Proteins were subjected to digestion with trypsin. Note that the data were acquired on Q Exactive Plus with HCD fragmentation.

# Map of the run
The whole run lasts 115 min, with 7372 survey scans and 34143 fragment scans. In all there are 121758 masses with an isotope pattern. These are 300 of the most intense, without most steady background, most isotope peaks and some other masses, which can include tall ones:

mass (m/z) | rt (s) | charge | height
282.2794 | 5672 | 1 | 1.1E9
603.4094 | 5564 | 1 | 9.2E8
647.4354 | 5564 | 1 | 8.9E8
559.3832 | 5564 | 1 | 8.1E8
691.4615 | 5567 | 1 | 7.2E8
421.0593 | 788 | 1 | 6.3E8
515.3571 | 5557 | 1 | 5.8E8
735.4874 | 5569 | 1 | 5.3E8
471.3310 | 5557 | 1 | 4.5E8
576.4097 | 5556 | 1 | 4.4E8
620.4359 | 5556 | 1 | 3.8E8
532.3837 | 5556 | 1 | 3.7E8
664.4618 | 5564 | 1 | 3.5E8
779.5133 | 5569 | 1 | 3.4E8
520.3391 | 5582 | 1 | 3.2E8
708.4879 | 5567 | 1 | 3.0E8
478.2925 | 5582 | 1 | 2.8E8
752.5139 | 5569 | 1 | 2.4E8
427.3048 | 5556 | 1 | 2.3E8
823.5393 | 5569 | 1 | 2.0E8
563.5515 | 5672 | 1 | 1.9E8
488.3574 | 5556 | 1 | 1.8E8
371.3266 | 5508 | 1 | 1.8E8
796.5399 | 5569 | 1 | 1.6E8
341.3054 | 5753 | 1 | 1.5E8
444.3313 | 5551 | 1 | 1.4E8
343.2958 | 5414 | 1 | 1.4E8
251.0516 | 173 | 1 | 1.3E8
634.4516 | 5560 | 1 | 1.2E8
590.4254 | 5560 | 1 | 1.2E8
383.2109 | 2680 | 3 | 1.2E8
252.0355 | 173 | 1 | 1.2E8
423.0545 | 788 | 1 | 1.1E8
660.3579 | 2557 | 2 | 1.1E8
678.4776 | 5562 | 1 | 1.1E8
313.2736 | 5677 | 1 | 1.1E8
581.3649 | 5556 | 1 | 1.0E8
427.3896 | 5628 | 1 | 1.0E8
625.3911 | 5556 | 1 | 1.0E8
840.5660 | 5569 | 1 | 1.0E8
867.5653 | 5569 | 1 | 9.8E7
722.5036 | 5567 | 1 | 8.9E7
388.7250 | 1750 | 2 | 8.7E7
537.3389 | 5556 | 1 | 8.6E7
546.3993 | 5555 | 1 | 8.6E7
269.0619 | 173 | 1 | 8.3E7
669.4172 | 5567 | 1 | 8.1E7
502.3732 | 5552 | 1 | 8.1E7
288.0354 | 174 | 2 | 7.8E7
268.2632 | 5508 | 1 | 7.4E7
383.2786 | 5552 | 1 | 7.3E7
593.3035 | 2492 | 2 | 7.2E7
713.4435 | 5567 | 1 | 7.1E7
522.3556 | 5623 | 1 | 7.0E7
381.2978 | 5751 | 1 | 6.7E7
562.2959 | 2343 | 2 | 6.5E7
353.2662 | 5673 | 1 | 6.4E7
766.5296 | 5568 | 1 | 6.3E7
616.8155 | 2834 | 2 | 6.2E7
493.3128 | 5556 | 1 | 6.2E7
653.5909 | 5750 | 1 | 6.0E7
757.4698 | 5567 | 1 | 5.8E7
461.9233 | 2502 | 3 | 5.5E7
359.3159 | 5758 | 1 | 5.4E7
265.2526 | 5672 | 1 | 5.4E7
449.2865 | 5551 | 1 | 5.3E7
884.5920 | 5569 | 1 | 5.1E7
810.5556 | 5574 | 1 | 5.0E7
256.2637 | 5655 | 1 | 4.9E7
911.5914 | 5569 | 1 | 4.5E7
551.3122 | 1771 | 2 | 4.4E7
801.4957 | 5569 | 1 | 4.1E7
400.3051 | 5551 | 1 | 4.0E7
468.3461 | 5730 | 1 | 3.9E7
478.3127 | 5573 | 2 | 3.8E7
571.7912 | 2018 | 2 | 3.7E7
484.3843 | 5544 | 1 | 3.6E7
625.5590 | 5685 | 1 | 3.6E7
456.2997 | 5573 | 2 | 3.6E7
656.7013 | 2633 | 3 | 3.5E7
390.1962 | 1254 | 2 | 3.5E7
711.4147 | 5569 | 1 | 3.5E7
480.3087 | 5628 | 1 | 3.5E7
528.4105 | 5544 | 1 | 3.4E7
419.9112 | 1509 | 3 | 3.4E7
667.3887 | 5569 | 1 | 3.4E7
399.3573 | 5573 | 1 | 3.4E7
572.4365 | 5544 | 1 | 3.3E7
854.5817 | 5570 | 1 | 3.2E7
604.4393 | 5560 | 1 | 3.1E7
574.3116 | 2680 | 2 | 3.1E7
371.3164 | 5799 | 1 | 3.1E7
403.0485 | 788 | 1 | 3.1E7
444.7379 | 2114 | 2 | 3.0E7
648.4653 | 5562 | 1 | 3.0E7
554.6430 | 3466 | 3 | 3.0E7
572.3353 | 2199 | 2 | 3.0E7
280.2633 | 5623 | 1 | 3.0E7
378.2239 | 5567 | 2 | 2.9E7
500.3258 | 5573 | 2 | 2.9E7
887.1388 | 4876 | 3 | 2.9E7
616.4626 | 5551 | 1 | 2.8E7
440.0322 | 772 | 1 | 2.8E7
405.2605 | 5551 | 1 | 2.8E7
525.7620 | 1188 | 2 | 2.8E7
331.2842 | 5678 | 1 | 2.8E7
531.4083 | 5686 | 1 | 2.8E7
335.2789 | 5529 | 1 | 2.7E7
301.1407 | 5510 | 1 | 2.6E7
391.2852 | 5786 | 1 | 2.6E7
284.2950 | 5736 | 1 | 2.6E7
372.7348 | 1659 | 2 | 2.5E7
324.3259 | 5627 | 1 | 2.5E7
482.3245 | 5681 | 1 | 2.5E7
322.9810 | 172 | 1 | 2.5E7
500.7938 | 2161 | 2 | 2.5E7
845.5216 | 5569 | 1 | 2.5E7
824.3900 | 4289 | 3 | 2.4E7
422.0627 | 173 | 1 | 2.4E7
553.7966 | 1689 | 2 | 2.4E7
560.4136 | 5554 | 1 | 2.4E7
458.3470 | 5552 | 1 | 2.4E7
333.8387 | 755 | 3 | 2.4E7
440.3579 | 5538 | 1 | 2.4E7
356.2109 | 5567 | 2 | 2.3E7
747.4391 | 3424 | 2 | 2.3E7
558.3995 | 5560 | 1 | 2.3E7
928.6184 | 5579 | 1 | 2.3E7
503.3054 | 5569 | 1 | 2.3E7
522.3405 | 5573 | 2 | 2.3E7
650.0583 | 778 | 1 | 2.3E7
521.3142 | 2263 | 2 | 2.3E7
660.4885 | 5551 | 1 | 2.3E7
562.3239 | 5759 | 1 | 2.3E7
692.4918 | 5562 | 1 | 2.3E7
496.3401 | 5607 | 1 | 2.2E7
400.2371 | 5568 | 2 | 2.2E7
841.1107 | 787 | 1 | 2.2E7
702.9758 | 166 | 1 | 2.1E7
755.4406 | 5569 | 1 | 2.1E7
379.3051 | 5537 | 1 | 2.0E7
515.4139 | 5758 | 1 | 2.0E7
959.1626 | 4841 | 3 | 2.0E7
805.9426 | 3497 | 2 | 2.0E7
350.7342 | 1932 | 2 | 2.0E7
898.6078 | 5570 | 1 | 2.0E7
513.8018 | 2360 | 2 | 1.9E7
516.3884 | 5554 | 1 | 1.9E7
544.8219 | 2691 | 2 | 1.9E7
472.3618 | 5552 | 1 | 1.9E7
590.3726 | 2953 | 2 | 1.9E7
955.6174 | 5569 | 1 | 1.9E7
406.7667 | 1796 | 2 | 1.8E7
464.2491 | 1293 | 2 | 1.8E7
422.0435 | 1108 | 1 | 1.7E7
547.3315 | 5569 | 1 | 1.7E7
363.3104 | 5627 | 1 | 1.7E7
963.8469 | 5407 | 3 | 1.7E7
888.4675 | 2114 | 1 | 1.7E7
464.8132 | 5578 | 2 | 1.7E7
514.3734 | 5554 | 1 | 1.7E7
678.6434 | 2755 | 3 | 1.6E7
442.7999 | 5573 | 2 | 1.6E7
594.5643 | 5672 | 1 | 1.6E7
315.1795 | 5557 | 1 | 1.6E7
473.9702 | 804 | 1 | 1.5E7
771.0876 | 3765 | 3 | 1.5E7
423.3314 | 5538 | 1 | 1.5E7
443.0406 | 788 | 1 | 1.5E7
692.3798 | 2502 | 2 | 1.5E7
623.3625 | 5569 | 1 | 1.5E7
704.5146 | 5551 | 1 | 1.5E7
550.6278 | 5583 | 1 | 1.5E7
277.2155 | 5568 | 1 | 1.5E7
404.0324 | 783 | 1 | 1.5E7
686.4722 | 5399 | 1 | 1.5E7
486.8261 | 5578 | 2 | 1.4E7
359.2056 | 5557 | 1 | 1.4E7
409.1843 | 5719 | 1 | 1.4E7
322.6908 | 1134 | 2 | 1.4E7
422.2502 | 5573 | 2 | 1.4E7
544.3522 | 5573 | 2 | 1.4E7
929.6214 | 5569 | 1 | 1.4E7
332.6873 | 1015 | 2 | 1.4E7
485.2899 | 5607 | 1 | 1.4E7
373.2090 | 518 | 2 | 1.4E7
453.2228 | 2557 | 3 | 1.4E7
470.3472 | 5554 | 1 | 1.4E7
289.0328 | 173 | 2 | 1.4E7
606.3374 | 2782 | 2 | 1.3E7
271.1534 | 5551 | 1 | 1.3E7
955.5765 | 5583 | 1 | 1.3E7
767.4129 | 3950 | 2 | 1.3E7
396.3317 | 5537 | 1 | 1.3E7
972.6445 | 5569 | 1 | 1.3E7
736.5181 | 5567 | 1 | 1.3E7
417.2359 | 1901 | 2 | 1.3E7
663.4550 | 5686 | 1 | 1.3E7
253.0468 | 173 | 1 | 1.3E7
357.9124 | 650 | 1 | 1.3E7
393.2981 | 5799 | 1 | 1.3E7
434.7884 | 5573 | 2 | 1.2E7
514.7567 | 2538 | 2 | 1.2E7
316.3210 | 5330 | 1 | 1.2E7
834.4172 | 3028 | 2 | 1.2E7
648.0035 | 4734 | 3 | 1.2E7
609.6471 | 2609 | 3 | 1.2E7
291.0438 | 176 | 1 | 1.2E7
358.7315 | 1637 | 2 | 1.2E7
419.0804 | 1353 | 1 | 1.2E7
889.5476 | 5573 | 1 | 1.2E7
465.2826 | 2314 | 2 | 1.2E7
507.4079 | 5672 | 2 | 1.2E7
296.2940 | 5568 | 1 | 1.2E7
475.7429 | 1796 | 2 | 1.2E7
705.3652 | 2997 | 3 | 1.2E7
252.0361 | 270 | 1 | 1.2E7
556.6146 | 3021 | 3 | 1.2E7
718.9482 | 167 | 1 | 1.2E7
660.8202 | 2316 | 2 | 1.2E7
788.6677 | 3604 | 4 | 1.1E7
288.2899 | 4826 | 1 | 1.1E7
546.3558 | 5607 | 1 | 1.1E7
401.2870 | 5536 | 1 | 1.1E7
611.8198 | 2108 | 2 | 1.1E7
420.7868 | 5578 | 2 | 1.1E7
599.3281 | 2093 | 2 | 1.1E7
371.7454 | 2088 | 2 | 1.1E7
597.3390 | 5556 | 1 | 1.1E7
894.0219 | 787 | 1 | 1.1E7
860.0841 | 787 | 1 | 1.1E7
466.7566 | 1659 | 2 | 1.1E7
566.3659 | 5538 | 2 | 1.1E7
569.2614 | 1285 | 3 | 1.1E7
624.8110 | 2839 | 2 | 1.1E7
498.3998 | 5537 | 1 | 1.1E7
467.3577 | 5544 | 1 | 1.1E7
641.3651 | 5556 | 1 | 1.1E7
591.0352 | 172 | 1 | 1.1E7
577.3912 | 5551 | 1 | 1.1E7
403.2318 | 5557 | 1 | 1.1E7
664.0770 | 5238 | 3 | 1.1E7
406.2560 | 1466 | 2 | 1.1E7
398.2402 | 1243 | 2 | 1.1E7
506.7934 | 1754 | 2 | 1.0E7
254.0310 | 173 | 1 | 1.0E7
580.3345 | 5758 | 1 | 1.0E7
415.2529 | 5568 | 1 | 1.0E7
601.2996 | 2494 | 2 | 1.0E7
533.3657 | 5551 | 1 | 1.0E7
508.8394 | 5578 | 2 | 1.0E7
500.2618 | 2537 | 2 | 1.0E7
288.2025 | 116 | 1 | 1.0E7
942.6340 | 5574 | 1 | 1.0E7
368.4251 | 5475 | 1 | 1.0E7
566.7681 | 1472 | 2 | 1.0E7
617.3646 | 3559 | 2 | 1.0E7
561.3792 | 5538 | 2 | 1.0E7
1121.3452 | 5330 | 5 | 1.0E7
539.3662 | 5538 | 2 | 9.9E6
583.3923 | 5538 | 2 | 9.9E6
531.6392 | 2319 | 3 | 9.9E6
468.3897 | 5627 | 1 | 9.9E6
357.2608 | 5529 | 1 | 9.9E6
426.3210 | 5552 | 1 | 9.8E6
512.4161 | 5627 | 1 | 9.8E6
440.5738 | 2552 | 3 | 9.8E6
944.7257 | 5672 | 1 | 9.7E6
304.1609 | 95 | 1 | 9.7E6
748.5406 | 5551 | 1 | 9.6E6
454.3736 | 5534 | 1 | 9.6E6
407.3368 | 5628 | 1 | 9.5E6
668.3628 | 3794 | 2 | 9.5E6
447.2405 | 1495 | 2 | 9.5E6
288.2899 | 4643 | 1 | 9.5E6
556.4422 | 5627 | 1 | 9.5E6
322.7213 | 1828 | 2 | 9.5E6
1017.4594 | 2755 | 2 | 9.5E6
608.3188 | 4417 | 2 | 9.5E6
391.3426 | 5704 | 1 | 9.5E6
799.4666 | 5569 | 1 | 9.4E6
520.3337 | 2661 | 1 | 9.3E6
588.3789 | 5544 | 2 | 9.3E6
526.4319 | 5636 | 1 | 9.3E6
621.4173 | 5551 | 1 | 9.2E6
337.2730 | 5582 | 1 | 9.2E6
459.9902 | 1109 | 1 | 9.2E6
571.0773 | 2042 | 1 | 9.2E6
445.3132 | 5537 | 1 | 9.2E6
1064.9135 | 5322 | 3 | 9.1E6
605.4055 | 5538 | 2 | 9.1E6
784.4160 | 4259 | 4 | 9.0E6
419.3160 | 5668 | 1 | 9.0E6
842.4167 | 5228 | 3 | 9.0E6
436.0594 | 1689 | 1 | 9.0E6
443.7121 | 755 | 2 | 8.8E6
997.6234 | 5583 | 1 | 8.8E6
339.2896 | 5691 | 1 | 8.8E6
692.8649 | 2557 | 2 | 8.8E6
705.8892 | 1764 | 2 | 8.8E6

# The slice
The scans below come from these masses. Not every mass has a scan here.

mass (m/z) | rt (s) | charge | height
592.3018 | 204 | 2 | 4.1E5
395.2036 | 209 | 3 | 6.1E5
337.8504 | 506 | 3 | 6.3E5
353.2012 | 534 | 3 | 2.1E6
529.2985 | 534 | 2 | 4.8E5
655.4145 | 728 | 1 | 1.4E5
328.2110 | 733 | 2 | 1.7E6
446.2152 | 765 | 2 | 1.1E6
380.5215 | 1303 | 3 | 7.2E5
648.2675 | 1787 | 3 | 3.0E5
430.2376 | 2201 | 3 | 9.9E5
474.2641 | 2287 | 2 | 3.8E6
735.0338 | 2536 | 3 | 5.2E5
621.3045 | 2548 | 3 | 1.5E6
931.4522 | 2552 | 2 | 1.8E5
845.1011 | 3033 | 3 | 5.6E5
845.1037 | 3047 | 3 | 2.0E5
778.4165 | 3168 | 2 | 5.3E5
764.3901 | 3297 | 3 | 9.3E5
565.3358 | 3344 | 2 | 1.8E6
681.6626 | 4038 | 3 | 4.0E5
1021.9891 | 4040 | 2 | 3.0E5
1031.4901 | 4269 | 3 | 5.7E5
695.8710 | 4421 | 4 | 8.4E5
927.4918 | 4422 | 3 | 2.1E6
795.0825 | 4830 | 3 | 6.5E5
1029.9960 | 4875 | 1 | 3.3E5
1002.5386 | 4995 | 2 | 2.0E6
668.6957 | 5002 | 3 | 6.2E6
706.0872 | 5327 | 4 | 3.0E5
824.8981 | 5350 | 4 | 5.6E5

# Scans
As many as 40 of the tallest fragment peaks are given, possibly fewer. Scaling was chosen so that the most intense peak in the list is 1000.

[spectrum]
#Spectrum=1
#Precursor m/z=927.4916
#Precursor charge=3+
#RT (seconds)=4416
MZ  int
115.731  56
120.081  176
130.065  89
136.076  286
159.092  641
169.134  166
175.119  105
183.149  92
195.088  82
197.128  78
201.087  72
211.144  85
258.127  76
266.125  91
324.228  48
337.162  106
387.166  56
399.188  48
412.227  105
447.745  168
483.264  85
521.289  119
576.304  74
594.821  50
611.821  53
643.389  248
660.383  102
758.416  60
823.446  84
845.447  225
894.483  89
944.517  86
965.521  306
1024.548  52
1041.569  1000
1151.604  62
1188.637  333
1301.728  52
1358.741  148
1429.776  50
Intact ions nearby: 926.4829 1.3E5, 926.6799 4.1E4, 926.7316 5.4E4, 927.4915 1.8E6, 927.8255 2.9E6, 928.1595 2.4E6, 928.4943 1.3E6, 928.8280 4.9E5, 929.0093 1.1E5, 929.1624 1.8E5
Match: unidentified

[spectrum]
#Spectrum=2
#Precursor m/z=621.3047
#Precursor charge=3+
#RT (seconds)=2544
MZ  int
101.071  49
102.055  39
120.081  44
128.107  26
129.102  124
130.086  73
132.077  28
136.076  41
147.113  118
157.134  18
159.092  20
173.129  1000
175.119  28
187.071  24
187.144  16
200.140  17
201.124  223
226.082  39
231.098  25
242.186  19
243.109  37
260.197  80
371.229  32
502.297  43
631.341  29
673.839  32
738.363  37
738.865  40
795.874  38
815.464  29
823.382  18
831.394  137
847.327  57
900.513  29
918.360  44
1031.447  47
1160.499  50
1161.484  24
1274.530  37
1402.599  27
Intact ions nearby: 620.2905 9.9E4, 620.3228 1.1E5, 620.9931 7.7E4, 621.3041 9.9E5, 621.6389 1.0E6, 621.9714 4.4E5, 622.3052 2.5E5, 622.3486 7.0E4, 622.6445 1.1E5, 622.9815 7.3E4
Match: SLADEERMDALENQLK, secure, 99%
Identified fragments:
- y1, 147.113
- y2, 260.197
- y4, 502.297
- y5, 631.341
- y7, 815.464
- y11^2+, 673.839
- y12^2+, 738.363
- y13^2+, 795.874
- y14^2+, 831.394
- b2, 201.124
- y1-18, 129.102
- y1-17, 130.086
- y2-18, 242.186
- y3-17, 371.229
- a2, 173.129
- internal-AD, 187.071
- internal-NQ, 243.109
- immonium Q, 101.071
- immonium E, 102.055
- y12^2+ 13C, 738.865

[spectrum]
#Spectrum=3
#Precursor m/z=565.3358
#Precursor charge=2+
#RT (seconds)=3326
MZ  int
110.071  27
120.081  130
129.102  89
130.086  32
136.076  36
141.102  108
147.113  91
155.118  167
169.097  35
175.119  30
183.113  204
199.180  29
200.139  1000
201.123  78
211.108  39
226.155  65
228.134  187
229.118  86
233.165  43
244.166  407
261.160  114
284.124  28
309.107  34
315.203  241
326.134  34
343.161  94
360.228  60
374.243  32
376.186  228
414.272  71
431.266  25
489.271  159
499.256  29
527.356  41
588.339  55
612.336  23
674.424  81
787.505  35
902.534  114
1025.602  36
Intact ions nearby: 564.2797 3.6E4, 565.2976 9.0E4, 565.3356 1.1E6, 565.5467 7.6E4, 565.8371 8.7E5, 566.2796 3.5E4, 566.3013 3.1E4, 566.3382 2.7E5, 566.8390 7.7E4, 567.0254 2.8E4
Match: NIDIFLVAPK, secure, 99%
Identified fragments:
- y1, 147.113
- y2, 244.166
- y3, 315.203
- y4, 414.272
- y5, 527.356
- y6, 674.424
- y7, 787.505
- y8, 902.534
- b2, 228.134
- b3, 343.161
- y1-18, 129.102
- y1-17, 130.086
- y2-18, 226.155
- b2-17, 211.108
- b3-17, 326.134
- a2, 200.139
- internal-AP-28, 141.102
- internal-AP, 169.097
- internal-ID-28, 201.123
- internal-ID, 229.118
- internal-IF-28, 233.165
- internal-IF, 261.160
- internal-FLV, 360.228
- internal-IFL, 374.243
- internal-DIF, 376.186
- internal-FLVA, 431.266
- internal-IDIF, 489.271
- immonium F, 120.081

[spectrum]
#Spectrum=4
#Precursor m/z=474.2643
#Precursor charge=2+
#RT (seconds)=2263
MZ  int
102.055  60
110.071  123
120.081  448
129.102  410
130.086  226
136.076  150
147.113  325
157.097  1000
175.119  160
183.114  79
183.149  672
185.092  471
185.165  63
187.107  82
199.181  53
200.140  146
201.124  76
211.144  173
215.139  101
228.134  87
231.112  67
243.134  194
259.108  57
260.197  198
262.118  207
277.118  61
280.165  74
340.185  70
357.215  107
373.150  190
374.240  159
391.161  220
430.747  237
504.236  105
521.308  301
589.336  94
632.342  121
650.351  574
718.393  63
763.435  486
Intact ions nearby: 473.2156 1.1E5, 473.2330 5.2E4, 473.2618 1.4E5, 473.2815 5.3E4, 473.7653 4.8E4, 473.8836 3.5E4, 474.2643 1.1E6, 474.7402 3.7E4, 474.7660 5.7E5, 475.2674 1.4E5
Match: no peptide assigned

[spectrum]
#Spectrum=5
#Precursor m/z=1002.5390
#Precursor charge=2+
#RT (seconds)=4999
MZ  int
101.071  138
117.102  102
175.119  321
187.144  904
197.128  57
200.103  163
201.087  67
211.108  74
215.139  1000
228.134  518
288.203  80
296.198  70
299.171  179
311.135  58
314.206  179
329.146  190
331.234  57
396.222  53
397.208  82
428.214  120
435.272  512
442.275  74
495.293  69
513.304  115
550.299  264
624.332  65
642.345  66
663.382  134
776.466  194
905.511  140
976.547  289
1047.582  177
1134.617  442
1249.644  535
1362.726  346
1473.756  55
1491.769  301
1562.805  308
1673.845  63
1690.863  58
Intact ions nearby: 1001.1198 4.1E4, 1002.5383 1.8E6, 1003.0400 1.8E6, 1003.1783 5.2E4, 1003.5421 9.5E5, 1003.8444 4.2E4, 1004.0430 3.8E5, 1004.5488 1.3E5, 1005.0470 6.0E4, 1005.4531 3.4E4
Match: not identified

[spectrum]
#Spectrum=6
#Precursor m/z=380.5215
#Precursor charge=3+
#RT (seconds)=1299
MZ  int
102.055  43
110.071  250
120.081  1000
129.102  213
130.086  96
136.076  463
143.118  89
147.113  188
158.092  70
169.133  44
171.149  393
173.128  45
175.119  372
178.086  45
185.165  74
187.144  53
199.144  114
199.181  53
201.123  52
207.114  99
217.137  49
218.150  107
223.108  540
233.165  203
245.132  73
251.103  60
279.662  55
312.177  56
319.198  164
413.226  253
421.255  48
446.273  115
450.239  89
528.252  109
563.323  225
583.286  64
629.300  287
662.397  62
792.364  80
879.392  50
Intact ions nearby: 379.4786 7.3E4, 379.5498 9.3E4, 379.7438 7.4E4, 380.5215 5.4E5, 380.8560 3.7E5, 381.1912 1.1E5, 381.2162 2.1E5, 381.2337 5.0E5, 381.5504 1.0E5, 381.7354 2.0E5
Match: no peptide assigned

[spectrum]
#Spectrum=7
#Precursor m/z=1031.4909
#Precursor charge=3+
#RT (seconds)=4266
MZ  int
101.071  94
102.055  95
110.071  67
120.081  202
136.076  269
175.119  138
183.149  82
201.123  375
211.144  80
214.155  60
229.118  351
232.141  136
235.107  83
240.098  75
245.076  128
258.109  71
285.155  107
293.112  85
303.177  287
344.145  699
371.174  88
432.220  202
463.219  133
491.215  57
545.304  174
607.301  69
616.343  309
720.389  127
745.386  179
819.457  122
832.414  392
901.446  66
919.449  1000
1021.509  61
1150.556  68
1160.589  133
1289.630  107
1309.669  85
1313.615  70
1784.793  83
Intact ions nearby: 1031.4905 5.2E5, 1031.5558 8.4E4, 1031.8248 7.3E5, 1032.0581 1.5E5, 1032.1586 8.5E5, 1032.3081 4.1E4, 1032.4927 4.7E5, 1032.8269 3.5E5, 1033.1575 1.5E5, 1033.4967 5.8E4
Match: VEDFPLC[Carbamidomethyl]VHLVSDEYEQLSSEALEAGR, secure, 99%
Identified fragments:
- y1, 175.119
- y2, 232.141
- y3, 303.177
- y4, 432.220
- y5, 545.304
- y6, 616.343
- y7, 745.386
- y8, 832.414
- y9, 919.449
- y11, 1160.589
- y12, 1289.630
- b2, 229.118
- b3, 344.145
- b4, 491.215
- b11, 1309.669
- y9-18, 901.446
- a2, 201.123
- a4, 463.219
- internal-PL-28, 183.149
- internal-PL, 211.144
- internal-EQ-18, 240.098
- internal-ED, 245.076
- internal-EQ, 258.109
- internal-EY, 293.112
- internal-PLC[Carbamidomethyl], 371.174
- internal-PLC[Carbamidomethyl]VH, 607.301
- internal-PLC[Carbamidomethyl]VHL, 720.389
- immonium Q, 101.071
- immonium E, 102.055
- immonium H, 110.071
- immonium F, 120.081
- immonium Y, 136.076

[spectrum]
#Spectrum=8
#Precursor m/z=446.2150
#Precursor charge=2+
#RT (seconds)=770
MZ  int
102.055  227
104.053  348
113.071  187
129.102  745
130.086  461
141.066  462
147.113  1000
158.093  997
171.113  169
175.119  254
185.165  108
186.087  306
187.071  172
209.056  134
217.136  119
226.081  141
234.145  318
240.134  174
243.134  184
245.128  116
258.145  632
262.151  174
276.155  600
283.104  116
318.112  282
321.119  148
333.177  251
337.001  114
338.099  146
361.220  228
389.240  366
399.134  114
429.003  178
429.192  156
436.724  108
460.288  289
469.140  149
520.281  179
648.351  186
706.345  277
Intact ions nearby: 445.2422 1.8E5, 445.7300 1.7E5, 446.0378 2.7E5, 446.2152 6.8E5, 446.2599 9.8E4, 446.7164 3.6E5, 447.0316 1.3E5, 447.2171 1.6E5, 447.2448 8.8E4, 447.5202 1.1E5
Match: not identified

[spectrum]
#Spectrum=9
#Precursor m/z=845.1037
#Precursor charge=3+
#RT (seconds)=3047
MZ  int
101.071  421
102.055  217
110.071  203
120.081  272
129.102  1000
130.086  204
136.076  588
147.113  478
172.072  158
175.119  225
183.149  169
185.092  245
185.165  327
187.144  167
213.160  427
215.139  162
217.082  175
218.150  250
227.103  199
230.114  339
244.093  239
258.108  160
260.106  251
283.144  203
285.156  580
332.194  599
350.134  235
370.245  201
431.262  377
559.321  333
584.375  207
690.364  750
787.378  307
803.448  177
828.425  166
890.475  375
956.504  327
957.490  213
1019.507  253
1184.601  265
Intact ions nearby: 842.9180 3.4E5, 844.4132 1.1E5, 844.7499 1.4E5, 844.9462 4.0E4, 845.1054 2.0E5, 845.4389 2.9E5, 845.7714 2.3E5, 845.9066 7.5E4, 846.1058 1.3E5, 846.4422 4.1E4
Match: KIQTIENELDTTQESLMQVNAK, secure, 99%
Identified fragments:
- y1, 147.113
- y2, 218.150
- y3, 332.194
- y4, 431.262
- y5, 559.321
- y6, 690.364
- y7, 803.448
- y8, 890.475
- y9, 1019.507
- b3, 370.245
- b5, 584.375
- b8, 956.504
- b10, 1184.601
- y1-18, 129.102
- y1-17, 130.086
- internal-VNA, 285.156
- immonium Q, 101.071
- immonium E, 102.055

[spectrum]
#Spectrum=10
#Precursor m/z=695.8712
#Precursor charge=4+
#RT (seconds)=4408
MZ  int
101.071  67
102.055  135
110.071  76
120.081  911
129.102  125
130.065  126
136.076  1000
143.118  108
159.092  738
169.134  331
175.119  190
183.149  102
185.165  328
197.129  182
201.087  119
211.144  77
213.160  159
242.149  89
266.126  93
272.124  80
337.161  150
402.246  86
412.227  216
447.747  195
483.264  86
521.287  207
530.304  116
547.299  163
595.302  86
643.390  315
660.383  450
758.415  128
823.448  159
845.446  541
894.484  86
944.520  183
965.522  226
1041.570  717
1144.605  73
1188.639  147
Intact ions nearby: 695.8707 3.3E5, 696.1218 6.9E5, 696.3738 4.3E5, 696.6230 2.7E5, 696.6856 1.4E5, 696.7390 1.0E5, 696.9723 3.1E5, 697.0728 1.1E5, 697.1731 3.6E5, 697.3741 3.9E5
Match: unidentified

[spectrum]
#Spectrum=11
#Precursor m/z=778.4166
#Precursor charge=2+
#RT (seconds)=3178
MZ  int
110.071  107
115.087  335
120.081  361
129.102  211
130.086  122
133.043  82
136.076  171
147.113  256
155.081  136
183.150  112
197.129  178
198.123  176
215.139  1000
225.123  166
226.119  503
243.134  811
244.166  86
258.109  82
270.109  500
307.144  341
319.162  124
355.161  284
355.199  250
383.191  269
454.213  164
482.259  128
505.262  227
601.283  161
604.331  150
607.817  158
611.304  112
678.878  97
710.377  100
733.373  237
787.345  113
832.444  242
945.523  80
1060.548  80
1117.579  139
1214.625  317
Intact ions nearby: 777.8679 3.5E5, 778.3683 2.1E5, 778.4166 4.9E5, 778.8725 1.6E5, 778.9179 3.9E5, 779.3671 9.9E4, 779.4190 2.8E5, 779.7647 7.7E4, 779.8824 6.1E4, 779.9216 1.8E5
Match: EIVPGDLVEVSVGDK, secure, 99%
Identified fragments:
- y1, 147.113
- y3, 319.162
- y5, 505.262
- y6, 604.331
- y7, 733.373
- y8, 832.444
- y9, 945.523
- y10, 1060.548
- y11, 1117.579
- y12, 1214.625
- y12^2+, 607.817
- b2, 243.134
- b6, 611.304
- y1-18, 129.102
- y1-17, 130.086
- b2-18, 225.123
- a2, 215.139
- internal-PG, 155.081
- internal-VP, 197.129
- internal-PGD, 270.109
- internal-PGDL, 383.191
- internal-PGDLV, 482.259

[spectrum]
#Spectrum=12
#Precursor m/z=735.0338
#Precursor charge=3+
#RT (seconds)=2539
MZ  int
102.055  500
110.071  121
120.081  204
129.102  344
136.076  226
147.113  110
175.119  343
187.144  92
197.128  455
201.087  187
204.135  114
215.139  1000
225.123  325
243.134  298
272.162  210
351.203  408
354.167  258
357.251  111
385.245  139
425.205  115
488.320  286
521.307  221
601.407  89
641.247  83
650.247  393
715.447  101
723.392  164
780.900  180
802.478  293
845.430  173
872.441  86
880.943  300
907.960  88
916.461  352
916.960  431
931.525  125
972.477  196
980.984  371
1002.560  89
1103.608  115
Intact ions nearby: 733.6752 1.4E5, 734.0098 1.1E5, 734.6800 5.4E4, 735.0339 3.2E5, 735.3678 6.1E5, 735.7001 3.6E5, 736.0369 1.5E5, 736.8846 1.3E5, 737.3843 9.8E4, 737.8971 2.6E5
Match: ELEAAEDRADTAESSLNIIR, secure, 99%
Identified fragments:
- y1, 175.119
- y6, 715.447
- y7, 802.478
- y8, 931.525
- y9, 1002.560
- y10, 1103.608
- y13^2+, 723.392
- y14^2+, 780.900
- y15^2+, 845.430
- y16^2+, 880.943
- y17^2+, 916.461
- y18^2+, 980.984
- b2, 243.134
- y16-17^2+, 872.441
- y18-17^2+, 972.477
- b2-18, 225.123
- b3-18, 354.167
- b4-18, 425.205
- a1, 102.055
- a2, 215.139
- internal-EA, 201.087
- y17^2+ 13C, 916.960

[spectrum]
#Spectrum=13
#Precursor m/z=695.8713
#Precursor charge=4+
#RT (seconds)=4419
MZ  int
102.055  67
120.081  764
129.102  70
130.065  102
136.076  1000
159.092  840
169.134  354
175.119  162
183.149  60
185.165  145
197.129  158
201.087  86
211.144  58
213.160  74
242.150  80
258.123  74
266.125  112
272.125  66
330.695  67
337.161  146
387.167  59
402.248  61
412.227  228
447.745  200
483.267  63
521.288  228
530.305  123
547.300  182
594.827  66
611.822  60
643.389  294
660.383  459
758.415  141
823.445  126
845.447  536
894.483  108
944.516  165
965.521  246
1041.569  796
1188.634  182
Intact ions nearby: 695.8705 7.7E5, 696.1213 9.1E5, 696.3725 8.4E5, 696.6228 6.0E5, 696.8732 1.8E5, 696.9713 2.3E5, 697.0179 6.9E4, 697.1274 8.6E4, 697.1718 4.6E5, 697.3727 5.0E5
Match: no peptide assigned

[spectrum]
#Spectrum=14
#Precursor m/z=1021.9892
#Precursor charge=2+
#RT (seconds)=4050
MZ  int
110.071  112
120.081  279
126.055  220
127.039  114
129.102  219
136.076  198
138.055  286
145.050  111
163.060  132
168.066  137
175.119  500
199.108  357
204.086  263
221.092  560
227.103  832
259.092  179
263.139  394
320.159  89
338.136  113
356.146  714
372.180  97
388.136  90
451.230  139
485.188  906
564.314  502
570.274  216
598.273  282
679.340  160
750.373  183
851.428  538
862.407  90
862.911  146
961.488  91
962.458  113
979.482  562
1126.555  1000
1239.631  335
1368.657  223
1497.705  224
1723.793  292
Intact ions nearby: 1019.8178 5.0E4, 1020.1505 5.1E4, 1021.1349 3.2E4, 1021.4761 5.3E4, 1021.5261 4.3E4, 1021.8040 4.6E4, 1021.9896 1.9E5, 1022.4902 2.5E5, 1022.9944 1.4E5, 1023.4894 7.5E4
Match: YGVPEEEIFQTADLFER, secure, 99%
Identified fragments:
- y1, 175.119
- y3, 451.230
- y4, 564.314
- y5, 679.340
- y6, 750.373
- y7, 851.428
- y8, 979.482
- y9, 1126.555
- y10, 1239.631
- y11, 1368.657
- y12, 1497.705
- y14, 1723.793
- y14^2+, 862.407
- b2, 221.092
- b3, 320.159
- y8-18, 961.488
- y8-17, 962.458
- internal-PE-28, 199.108
- internal-PE, 227.103
- internal-EE, 259.092
- internal-PEE-18, 338.136
- internal-PEE, 356.146
- internal-EEE, 388.136
- internal-PEEE, 485.188
- internal-PEEEI, 598.273
- immonium F, 120.081
- immonium Y, 136.076
- y14^2+ 13C, 862.911

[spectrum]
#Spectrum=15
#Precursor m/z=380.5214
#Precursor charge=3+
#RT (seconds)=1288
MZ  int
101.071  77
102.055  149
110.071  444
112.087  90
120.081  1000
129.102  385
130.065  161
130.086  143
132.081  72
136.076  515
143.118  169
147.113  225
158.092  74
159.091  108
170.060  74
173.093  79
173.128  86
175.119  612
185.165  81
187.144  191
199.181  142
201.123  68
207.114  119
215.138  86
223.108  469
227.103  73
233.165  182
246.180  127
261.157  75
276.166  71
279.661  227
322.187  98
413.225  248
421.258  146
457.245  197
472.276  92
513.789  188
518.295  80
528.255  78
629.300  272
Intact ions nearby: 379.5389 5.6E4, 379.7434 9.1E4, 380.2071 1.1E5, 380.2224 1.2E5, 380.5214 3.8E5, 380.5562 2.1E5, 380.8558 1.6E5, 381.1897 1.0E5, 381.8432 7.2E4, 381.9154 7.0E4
Match: unidentified

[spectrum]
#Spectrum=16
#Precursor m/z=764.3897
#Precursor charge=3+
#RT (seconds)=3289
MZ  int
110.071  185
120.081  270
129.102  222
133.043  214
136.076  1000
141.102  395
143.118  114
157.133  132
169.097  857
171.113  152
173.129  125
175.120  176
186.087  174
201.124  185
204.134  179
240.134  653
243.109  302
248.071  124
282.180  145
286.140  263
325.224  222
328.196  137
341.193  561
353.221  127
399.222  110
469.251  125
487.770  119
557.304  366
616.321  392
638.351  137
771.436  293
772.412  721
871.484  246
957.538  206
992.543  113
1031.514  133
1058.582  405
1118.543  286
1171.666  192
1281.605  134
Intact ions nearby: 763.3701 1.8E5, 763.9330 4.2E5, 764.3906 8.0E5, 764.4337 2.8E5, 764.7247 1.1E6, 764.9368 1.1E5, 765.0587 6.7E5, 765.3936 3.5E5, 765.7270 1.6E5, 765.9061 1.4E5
Match: not identified

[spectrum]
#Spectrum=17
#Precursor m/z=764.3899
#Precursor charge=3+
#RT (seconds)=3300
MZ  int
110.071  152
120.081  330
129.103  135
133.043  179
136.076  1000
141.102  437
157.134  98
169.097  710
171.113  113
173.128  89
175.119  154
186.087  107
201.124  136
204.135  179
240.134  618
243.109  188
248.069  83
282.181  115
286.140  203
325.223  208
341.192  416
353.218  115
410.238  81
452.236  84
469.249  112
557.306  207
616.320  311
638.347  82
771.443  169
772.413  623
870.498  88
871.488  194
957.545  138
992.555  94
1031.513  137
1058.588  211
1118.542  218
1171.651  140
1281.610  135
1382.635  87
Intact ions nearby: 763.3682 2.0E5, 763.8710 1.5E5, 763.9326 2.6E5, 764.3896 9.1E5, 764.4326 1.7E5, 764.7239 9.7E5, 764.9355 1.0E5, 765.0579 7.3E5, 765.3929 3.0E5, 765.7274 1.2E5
Match: unassigned

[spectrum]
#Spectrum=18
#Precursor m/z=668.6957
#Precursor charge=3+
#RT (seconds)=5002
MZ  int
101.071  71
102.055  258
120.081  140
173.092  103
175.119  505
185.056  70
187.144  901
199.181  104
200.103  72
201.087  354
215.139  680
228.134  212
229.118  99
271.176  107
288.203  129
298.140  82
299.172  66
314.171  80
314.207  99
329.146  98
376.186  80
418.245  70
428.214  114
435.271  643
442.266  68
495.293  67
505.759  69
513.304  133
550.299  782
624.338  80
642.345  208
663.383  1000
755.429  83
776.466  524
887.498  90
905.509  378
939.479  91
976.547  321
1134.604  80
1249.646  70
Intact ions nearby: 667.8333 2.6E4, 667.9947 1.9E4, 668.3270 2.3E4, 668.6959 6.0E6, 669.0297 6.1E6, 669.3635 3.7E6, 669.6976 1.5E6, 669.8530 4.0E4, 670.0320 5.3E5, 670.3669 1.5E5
Match: no confident match

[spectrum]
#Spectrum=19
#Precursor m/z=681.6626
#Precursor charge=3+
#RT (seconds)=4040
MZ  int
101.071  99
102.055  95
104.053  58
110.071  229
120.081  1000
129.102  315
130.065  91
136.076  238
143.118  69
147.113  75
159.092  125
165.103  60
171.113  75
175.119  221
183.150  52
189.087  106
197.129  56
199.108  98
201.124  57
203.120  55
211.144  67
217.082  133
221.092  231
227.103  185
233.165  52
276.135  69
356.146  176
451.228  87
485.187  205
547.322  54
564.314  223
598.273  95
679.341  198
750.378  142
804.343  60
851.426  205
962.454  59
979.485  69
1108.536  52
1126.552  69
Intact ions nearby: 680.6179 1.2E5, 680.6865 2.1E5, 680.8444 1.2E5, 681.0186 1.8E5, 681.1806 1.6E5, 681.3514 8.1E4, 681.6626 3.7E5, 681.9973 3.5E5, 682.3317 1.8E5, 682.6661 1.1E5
Same neutral mass as scan 14, at another charge and at about the same time. Recurring here: scan 14's y1, y3, y4, y5, y6, y7, y8 and y9.
Match: YGVPEEEIFQTADLFER, secure, 99%
Identified fragments:
- y1, 175.119
- y3, 451.228
- y4, 564.314
- y5, 679.341
- y6, 750.378
- y7, 851.426
- y8, 979.485
- y9, 1126.552
- b2, 221.092
- b7, 804.343
- y8-17, 962.454
- y9-18, 1108.536
- internal-VP, 197.129
- internal-PE-28, 199.108
- internal-PE, 227.103
- internal-FQ, 276.135
- internal-PEE, 356.146
- internal-PEEE, 485.187
- internal-PEEEI, 598.273
- immonium Q, 101.071
- immonium E, 102.055
- immonium F, 120.081
- immonium Y, 136.076

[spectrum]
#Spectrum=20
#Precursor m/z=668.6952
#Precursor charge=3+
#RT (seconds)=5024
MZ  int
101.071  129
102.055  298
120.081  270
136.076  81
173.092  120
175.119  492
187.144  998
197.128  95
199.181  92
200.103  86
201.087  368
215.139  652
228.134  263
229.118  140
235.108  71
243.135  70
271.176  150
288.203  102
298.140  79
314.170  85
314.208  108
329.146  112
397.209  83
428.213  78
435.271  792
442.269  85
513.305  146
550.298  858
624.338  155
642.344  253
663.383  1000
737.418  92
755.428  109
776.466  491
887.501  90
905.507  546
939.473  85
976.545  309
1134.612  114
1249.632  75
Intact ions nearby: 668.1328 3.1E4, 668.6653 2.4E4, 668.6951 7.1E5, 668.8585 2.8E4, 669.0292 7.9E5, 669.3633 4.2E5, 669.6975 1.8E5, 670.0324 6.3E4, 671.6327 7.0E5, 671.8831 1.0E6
Match: no confident match

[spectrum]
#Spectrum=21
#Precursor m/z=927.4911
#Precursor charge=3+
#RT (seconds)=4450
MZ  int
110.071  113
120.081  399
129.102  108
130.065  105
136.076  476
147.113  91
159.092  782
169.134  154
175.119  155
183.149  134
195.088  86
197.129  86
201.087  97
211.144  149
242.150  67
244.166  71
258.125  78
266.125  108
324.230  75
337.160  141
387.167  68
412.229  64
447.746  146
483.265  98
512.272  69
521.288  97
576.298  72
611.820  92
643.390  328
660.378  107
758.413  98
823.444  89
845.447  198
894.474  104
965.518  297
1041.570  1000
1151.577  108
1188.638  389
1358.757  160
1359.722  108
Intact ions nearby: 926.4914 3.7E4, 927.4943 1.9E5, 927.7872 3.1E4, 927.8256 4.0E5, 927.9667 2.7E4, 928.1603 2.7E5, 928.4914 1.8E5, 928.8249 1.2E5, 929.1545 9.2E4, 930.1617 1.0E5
Match: GHAAPILYAAWAEAGLFP[Oxidation]IADLNNLR, favoured, 65%
Identified fragments:
- y1, 175.119
- y9, 1041.570
- y9^2+, 521.288
- y10, 1188.638
- y12, 1358.757
- b2, 195.088
- b3, 266.125
- b4, 337.160
- b7, 660.378
- b8, 823.444
- b8^2+, 412.229
- b9, 894.474
- b9^2+, 447.746
- b10, 965.518
- b10^2+, 483.265
- b11^2+, 576.298
- b12^2+, 611.820
- internal-PI-28, 183.149
- internal-AE, 201.087
- internal-PI, 211.144
- internal-AGL, 242.150
- internal-AW, 258.125
- internal-PIL, 324.230
- internal-WAE, 387.167
- immonium H, 110.071
- immonium F, 120.081
- immonium Y, 136.076
- immonium W, 159.092

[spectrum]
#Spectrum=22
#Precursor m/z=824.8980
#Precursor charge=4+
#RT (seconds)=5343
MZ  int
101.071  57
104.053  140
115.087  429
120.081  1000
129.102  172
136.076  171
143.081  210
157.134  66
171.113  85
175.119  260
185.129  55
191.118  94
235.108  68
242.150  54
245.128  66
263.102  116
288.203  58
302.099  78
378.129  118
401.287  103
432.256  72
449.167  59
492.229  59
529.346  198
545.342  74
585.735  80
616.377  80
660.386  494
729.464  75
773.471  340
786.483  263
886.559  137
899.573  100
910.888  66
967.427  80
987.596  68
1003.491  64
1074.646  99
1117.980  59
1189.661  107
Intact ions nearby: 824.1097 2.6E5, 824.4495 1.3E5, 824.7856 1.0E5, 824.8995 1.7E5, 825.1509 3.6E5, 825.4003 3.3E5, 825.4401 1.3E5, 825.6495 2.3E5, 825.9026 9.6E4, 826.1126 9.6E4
Match: AAFDDAIAELDTLSEESYKDSTLIMQLLR, carrying a potassium ion in place of a proton (+37.956 Da) at an undetermined site, uncertain, 40%
Identified fragments:
- y1, 175.119
- y2, 288.203
- y3, 401.287
- y4, 529.346
- y5, 660.386
- y6, 773.471
- y7, 886.559
- y8, 987.596
- y10, 1189.661
- b2, 143.081
- a2, 115.087
- internal-AI-28, 157.134
- internal-AI, 185.129
- internal-FD-28, 235.108
- internal-QL, 242.150
- internal-FD, 263.102
- internal-DDA, 302.099
- internal-FDD, 378.129
- internal-AFDD, 449.167
- immonium Q, 101.071
- immonium M, 104.053
- immonium F, 120.081
- immonium Y, 136.076

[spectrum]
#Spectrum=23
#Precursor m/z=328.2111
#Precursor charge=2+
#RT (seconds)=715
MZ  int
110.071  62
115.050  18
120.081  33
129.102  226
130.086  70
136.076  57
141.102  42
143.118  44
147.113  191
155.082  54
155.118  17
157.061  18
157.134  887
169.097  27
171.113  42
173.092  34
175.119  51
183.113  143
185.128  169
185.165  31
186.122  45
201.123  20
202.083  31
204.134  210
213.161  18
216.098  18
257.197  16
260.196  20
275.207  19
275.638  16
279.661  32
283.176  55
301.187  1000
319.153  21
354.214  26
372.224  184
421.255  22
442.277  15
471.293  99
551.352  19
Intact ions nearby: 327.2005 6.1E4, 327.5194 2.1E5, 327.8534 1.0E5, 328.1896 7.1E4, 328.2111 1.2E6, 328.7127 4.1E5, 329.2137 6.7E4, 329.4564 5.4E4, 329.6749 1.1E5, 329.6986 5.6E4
Match: ALVAPGK, secure, 98%
Identified fragments:
- y1, 147.113
- y2, 204.134
- y3, 301.187
- y4, 372.224
- y5, 471.293
- b2, 185.128
- y1-18, 129.102
- y1-17, 130.086
- y2-18, 186.122
- y3-18, 283.176
- y4-18, 354.214
- a2, 157.134
- internal-AP-28, 141.102
- internal-VA-28, 143.118
- internal-PG, 155.082
- internal-AP, 169.097
- internal-VA, 171.113
- internal-LV-28, 185.165
- internal-LV, 213.161

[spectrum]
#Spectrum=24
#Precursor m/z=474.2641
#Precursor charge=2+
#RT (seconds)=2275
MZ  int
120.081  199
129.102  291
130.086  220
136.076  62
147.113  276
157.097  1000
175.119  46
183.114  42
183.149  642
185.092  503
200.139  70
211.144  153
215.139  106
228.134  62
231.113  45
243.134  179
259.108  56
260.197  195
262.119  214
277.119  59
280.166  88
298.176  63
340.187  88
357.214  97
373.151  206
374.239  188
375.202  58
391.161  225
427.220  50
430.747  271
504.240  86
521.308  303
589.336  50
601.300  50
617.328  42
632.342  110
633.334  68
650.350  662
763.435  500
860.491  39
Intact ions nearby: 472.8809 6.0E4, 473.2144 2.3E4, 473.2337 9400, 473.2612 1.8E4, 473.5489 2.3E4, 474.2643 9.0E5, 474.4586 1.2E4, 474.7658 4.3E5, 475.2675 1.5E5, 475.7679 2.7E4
Match: unassigned

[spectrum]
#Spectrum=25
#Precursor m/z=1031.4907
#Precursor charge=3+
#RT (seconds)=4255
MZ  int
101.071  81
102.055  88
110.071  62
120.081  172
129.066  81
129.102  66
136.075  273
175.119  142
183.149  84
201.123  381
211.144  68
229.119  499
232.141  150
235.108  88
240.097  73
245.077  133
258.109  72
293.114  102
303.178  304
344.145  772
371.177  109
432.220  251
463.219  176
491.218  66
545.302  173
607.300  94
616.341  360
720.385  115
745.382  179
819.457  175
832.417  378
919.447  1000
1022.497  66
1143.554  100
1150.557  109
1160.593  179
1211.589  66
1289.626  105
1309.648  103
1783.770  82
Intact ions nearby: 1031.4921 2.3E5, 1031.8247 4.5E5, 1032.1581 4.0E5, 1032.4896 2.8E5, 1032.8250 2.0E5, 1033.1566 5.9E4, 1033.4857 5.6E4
Same precursor as scan 7 and at about the same time. Recurring here: scan 7's y4, y5, y6, y7, y8, y9, y11 and y12.
Match: VEDFPLC[Carbamidomethyl]VHLVSDEYEQLSSEALEAGR, secure, 99%
Identified fragments:
- y1, 175.119
- y2, 232.141
- y3, 303.178
- y4, 432.220
- y5, 545.302
- y6, 616.341
- y7, 745.382
- y8, 832.417
- y9, 919.447
- y11, 1160.593
- y12, 1289.626
- b2, 229.119
- b3, 344.145
- b4, 491.218
- y11-17, 1143.554
- a2, 201.123
- a4, 463.219
- internal-AG, 129.066
- internal-PL-28, 183.149
- internal-PL, 211.144
- internal-EQ-18, 240.097
- internal-ED, 245.077
- internal-EQ, 258.109
- internal-EY, 293.114
- internal-PLC[Carbamidomethyl], 371.177
- internal-PLC[Carbamidomethyl]VH, 607.300
- internal-PLC[Carbamidomethyl]VHL, 720.385
- immonium Q, 101.071
- immonium E, 102.055
- immonium H, 110.071
- immonium F, 120.081
- immonium Y, 136.075

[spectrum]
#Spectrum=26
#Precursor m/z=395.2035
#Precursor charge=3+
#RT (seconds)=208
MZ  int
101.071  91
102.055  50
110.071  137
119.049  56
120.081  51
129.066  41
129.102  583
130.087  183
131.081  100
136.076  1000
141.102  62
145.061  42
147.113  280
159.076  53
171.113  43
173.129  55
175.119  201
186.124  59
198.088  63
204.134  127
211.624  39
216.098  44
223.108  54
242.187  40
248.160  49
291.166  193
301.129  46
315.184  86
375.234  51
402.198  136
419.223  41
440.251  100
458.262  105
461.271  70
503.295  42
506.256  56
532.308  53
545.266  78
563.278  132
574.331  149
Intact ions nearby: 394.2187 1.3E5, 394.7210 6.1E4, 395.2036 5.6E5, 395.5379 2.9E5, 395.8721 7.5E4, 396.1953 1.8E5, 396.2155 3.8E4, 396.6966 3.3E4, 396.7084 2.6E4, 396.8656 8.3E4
Match: KIESYGSQSGK, secure, 99%
Identified fragments:
- y1, 147.113
- y2, 204.134
- y3, 291.166
- y4, 419.223
- y5, 506.256
- y6, 563.278
- b2, 242.187
- b4, 458.262
- y1-18, 129.102
- y1-17, 130.087
- y2-18, 186.124
- y4-17, 402.198
- y6-18, 545.266
- b4-18, 440.251
- internal-GS, 145.061
- internal-SQ-18, 198.088
- internal-SQ, 216.098
- immonium Q, 101.071
- immonium E, 102.055
- immonium Y, 136.076

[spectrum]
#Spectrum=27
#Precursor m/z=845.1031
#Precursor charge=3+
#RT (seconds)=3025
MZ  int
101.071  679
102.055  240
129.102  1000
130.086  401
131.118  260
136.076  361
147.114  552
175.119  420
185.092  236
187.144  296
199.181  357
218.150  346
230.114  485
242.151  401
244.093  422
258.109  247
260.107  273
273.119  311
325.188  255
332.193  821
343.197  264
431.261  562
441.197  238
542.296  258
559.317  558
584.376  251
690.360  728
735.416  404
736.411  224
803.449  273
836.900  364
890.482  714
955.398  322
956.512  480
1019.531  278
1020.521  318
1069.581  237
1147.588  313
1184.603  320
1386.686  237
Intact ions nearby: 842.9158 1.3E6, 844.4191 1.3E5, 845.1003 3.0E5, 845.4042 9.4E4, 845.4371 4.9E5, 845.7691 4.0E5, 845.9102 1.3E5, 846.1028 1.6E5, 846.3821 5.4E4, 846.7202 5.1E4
Same precursor as scan 9 and at about the same time. Recurring here: scan 9's y1, y2, y3, y4, y5, y6, y7 and y8.
Match: KIQTIENELDTTQESLMQVNAK, secure, 99%
Identified fragments:
- y1, 147.114
- y2, 218.150
- y3, 332.193
- y4, 431.261
- y5, 559.317
- y6, 690.360
- y7, 803.449
- y8, 890.482
- y9, 1019.531
- y10, 1147.588
- b5, 584.376
- b8, 956.512
- b9, 1069.581
- b10, 1184.603
- b12, 1386.686
- y1-18, 129.102
- y1-17, 130.086
- y5-17, 542.296
- internal-QT, 230.114
- internal-IQ, 242.151
- internal-EN, 244.093
- internal-QE, 258.109
- internal-MQ, 260.107
- internal-IQT-18, 325.188
- internal-IQT, 343.197
- immonium Q, 101.071
- immonium E, 102.055

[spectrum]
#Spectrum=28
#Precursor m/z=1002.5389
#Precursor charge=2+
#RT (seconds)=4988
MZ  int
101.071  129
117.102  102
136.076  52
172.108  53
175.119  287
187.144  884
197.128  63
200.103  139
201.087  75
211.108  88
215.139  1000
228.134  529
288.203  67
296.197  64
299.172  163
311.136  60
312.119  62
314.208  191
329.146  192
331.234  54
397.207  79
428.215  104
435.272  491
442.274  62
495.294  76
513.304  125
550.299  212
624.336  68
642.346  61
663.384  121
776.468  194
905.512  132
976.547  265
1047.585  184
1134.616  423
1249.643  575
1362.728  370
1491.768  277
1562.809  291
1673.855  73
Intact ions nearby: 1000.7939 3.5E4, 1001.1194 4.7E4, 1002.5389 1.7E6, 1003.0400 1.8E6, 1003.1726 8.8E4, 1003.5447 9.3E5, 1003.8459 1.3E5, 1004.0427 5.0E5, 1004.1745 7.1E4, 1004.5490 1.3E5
Match: no peptide assigned

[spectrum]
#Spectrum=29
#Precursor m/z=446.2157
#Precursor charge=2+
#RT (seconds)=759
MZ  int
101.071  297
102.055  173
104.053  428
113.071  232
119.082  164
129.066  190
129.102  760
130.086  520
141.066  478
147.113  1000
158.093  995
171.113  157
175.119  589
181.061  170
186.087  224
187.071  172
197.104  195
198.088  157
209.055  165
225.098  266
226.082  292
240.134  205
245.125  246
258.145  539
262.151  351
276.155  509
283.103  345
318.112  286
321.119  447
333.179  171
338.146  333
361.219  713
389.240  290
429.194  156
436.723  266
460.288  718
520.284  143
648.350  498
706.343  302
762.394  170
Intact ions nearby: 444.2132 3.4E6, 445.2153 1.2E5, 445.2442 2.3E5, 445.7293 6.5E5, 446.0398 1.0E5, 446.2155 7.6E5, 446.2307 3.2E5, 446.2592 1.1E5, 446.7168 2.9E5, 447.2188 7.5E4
Match: no peptide assigned

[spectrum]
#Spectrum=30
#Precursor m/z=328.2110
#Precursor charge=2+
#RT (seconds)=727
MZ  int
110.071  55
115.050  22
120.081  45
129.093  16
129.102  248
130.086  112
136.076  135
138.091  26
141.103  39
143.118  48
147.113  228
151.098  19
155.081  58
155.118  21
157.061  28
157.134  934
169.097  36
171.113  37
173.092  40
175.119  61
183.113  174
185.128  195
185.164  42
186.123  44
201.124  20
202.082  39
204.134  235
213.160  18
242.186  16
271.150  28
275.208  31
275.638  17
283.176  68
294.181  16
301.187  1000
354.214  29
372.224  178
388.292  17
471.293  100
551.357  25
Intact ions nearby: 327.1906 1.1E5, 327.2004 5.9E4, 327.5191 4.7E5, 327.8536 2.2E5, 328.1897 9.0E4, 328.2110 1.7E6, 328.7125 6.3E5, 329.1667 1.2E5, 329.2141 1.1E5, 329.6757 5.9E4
Same precursor as scan 23 and at about the same time. Recurring here: that scan's b2, y1, y2, y3, y4 and y5.
Match: ALVAPGK, secure, 98%
Identified fragments:
- y1, 147.113
- y2, 204.134
- y3, 301.187
- y4, 372.224
- y5, 471.293
- b2, 185.128
- y1-18, 129.102
- y1-17, 130.086
- y2-18, 186.123
- y3-18, 283.176
- y4-18, 354.214
- a2, 157.134
- internal-AP-28, 141.103
- internal-VA-28, 143.118
- internal-PG, 155.081
- internal-AP, 169.097
- internal-VA, 171.113
- internal-LV-28, 185.164
- internal-LV, 213.160

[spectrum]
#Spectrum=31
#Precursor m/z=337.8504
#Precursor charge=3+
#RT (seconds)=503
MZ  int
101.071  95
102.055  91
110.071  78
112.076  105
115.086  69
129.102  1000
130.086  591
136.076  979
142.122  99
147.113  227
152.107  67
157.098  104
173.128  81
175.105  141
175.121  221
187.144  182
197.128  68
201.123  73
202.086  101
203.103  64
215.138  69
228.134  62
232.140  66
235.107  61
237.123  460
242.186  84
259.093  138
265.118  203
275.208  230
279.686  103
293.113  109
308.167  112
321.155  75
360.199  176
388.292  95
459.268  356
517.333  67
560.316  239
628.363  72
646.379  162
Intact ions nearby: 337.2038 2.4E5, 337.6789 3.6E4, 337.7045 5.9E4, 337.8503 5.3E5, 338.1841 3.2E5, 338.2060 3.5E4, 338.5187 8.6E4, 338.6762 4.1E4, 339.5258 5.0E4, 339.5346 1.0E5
Match: TTYEEIKK, secure, 99%
Identified fragments:
- y1, 147.113
- y2, 275.208
- y3, 388.292
- y4, 517.333
- y5, 646.379
- b2, 203.103
- y1-18, 129.102
- y1-17, 130.086
- y5-18, 628.363
- a2, 175.105
- immonium E, 102.055
- immonium Y, 136.076

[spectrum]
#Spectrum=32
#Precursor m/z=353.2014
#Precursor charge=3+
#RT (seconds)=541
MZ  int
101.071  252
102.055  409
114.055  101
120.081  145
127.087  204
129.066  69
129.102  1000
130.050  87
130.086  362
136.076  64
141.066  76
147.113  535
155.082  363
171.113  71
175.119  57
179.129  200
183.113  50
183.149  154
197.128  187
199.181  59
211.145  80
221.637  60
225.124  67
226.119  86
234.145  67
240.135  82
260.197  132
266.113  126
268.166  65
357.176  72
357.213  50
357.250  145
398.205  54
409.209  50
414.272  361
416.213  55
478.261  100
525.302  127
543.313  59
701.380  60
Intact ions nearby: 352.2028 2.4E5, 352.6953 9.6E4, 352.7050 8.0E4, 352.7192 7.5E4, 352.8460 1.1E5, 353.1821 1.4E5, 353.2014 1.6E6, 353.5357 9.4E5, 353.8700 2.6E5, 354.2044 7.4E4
Match: VKEASEGPLK, secure, 99%
Identified fragments:
- y1, 147.113
- y2, 260.197
- y3, 357.250
- y3^2+, 179.129
- y4, 414.272
- y5, 543.313
- y7, 701.380
- b3, 357.213
- y1-18, 129.102
- y1-17, 130.086
- y5-18, 525.302
- b2-17, 211.145
- internal-GPL, 268.166
- internal-KEAS, 416.213
- immonium E, 102.055

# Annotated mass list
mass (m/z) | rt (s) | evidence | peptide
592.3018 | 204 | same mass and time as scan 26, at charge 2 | KIESYGSQSGK
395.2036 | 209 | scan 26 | KIESYGSQSGK
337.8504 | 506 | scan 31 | TTYEEIKK
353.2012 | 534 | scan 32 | VKEASEGPLK
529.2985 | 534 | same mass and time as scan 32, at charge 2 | VKEASEGPLK
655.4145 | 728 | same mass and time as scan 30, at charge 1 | ALVAPGK
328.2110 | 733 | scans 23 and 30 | ALVAPGK
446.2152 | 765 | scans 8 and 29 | unlabelled
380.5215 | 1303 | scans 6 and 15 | unlabelled
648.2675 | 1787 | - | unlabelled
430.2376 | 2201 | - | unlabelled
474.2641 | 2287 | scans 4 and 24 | unlabelled
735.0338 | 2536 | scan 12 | ELEAAEDRADTAESSLNIIR
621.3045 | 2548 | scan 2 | SLADEERMDALENQLK
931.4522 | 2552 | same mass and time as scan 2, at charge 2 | SLADEERMDALENQLK
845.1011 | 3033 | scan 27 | KIQTIENELDTTQESLMQVNAK
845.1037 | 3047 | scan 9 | KIQTIENELDTTQESLMQVNAK
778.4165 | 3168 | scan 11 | EIVPGDLVEVSVGDK
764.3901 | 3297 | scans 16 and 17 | unlabelled
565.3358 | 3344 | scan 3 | NIDIFLVAPK
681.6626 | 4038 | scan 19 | YGVPEEEIFQTADLFER
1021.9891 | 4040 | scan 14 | YGVPEEEIFQTADLFER
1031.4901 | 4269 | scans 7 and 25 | VEDFPLC[Carbamidomethyl]VHLVSDEYEQLSSEALEAGR
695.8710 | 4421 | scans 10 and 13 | unlabelled
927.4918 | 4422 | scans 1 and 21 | GHAAPILYAAWAEAGLFP[Oxidation]IADLNNLR (uncertain)
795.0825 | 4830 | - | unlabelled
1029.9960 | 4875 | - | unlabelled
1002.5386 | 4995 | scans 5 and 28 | unlabelled
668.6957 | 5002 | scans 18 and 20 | unlabelled
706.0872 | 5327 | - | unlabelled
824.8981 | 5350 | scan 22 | AAFDDAIAELDTLSEESYKDSTLIMQLLR plus a potassium ion in place of a proton (+37.956 Da), site not determined (only a guess)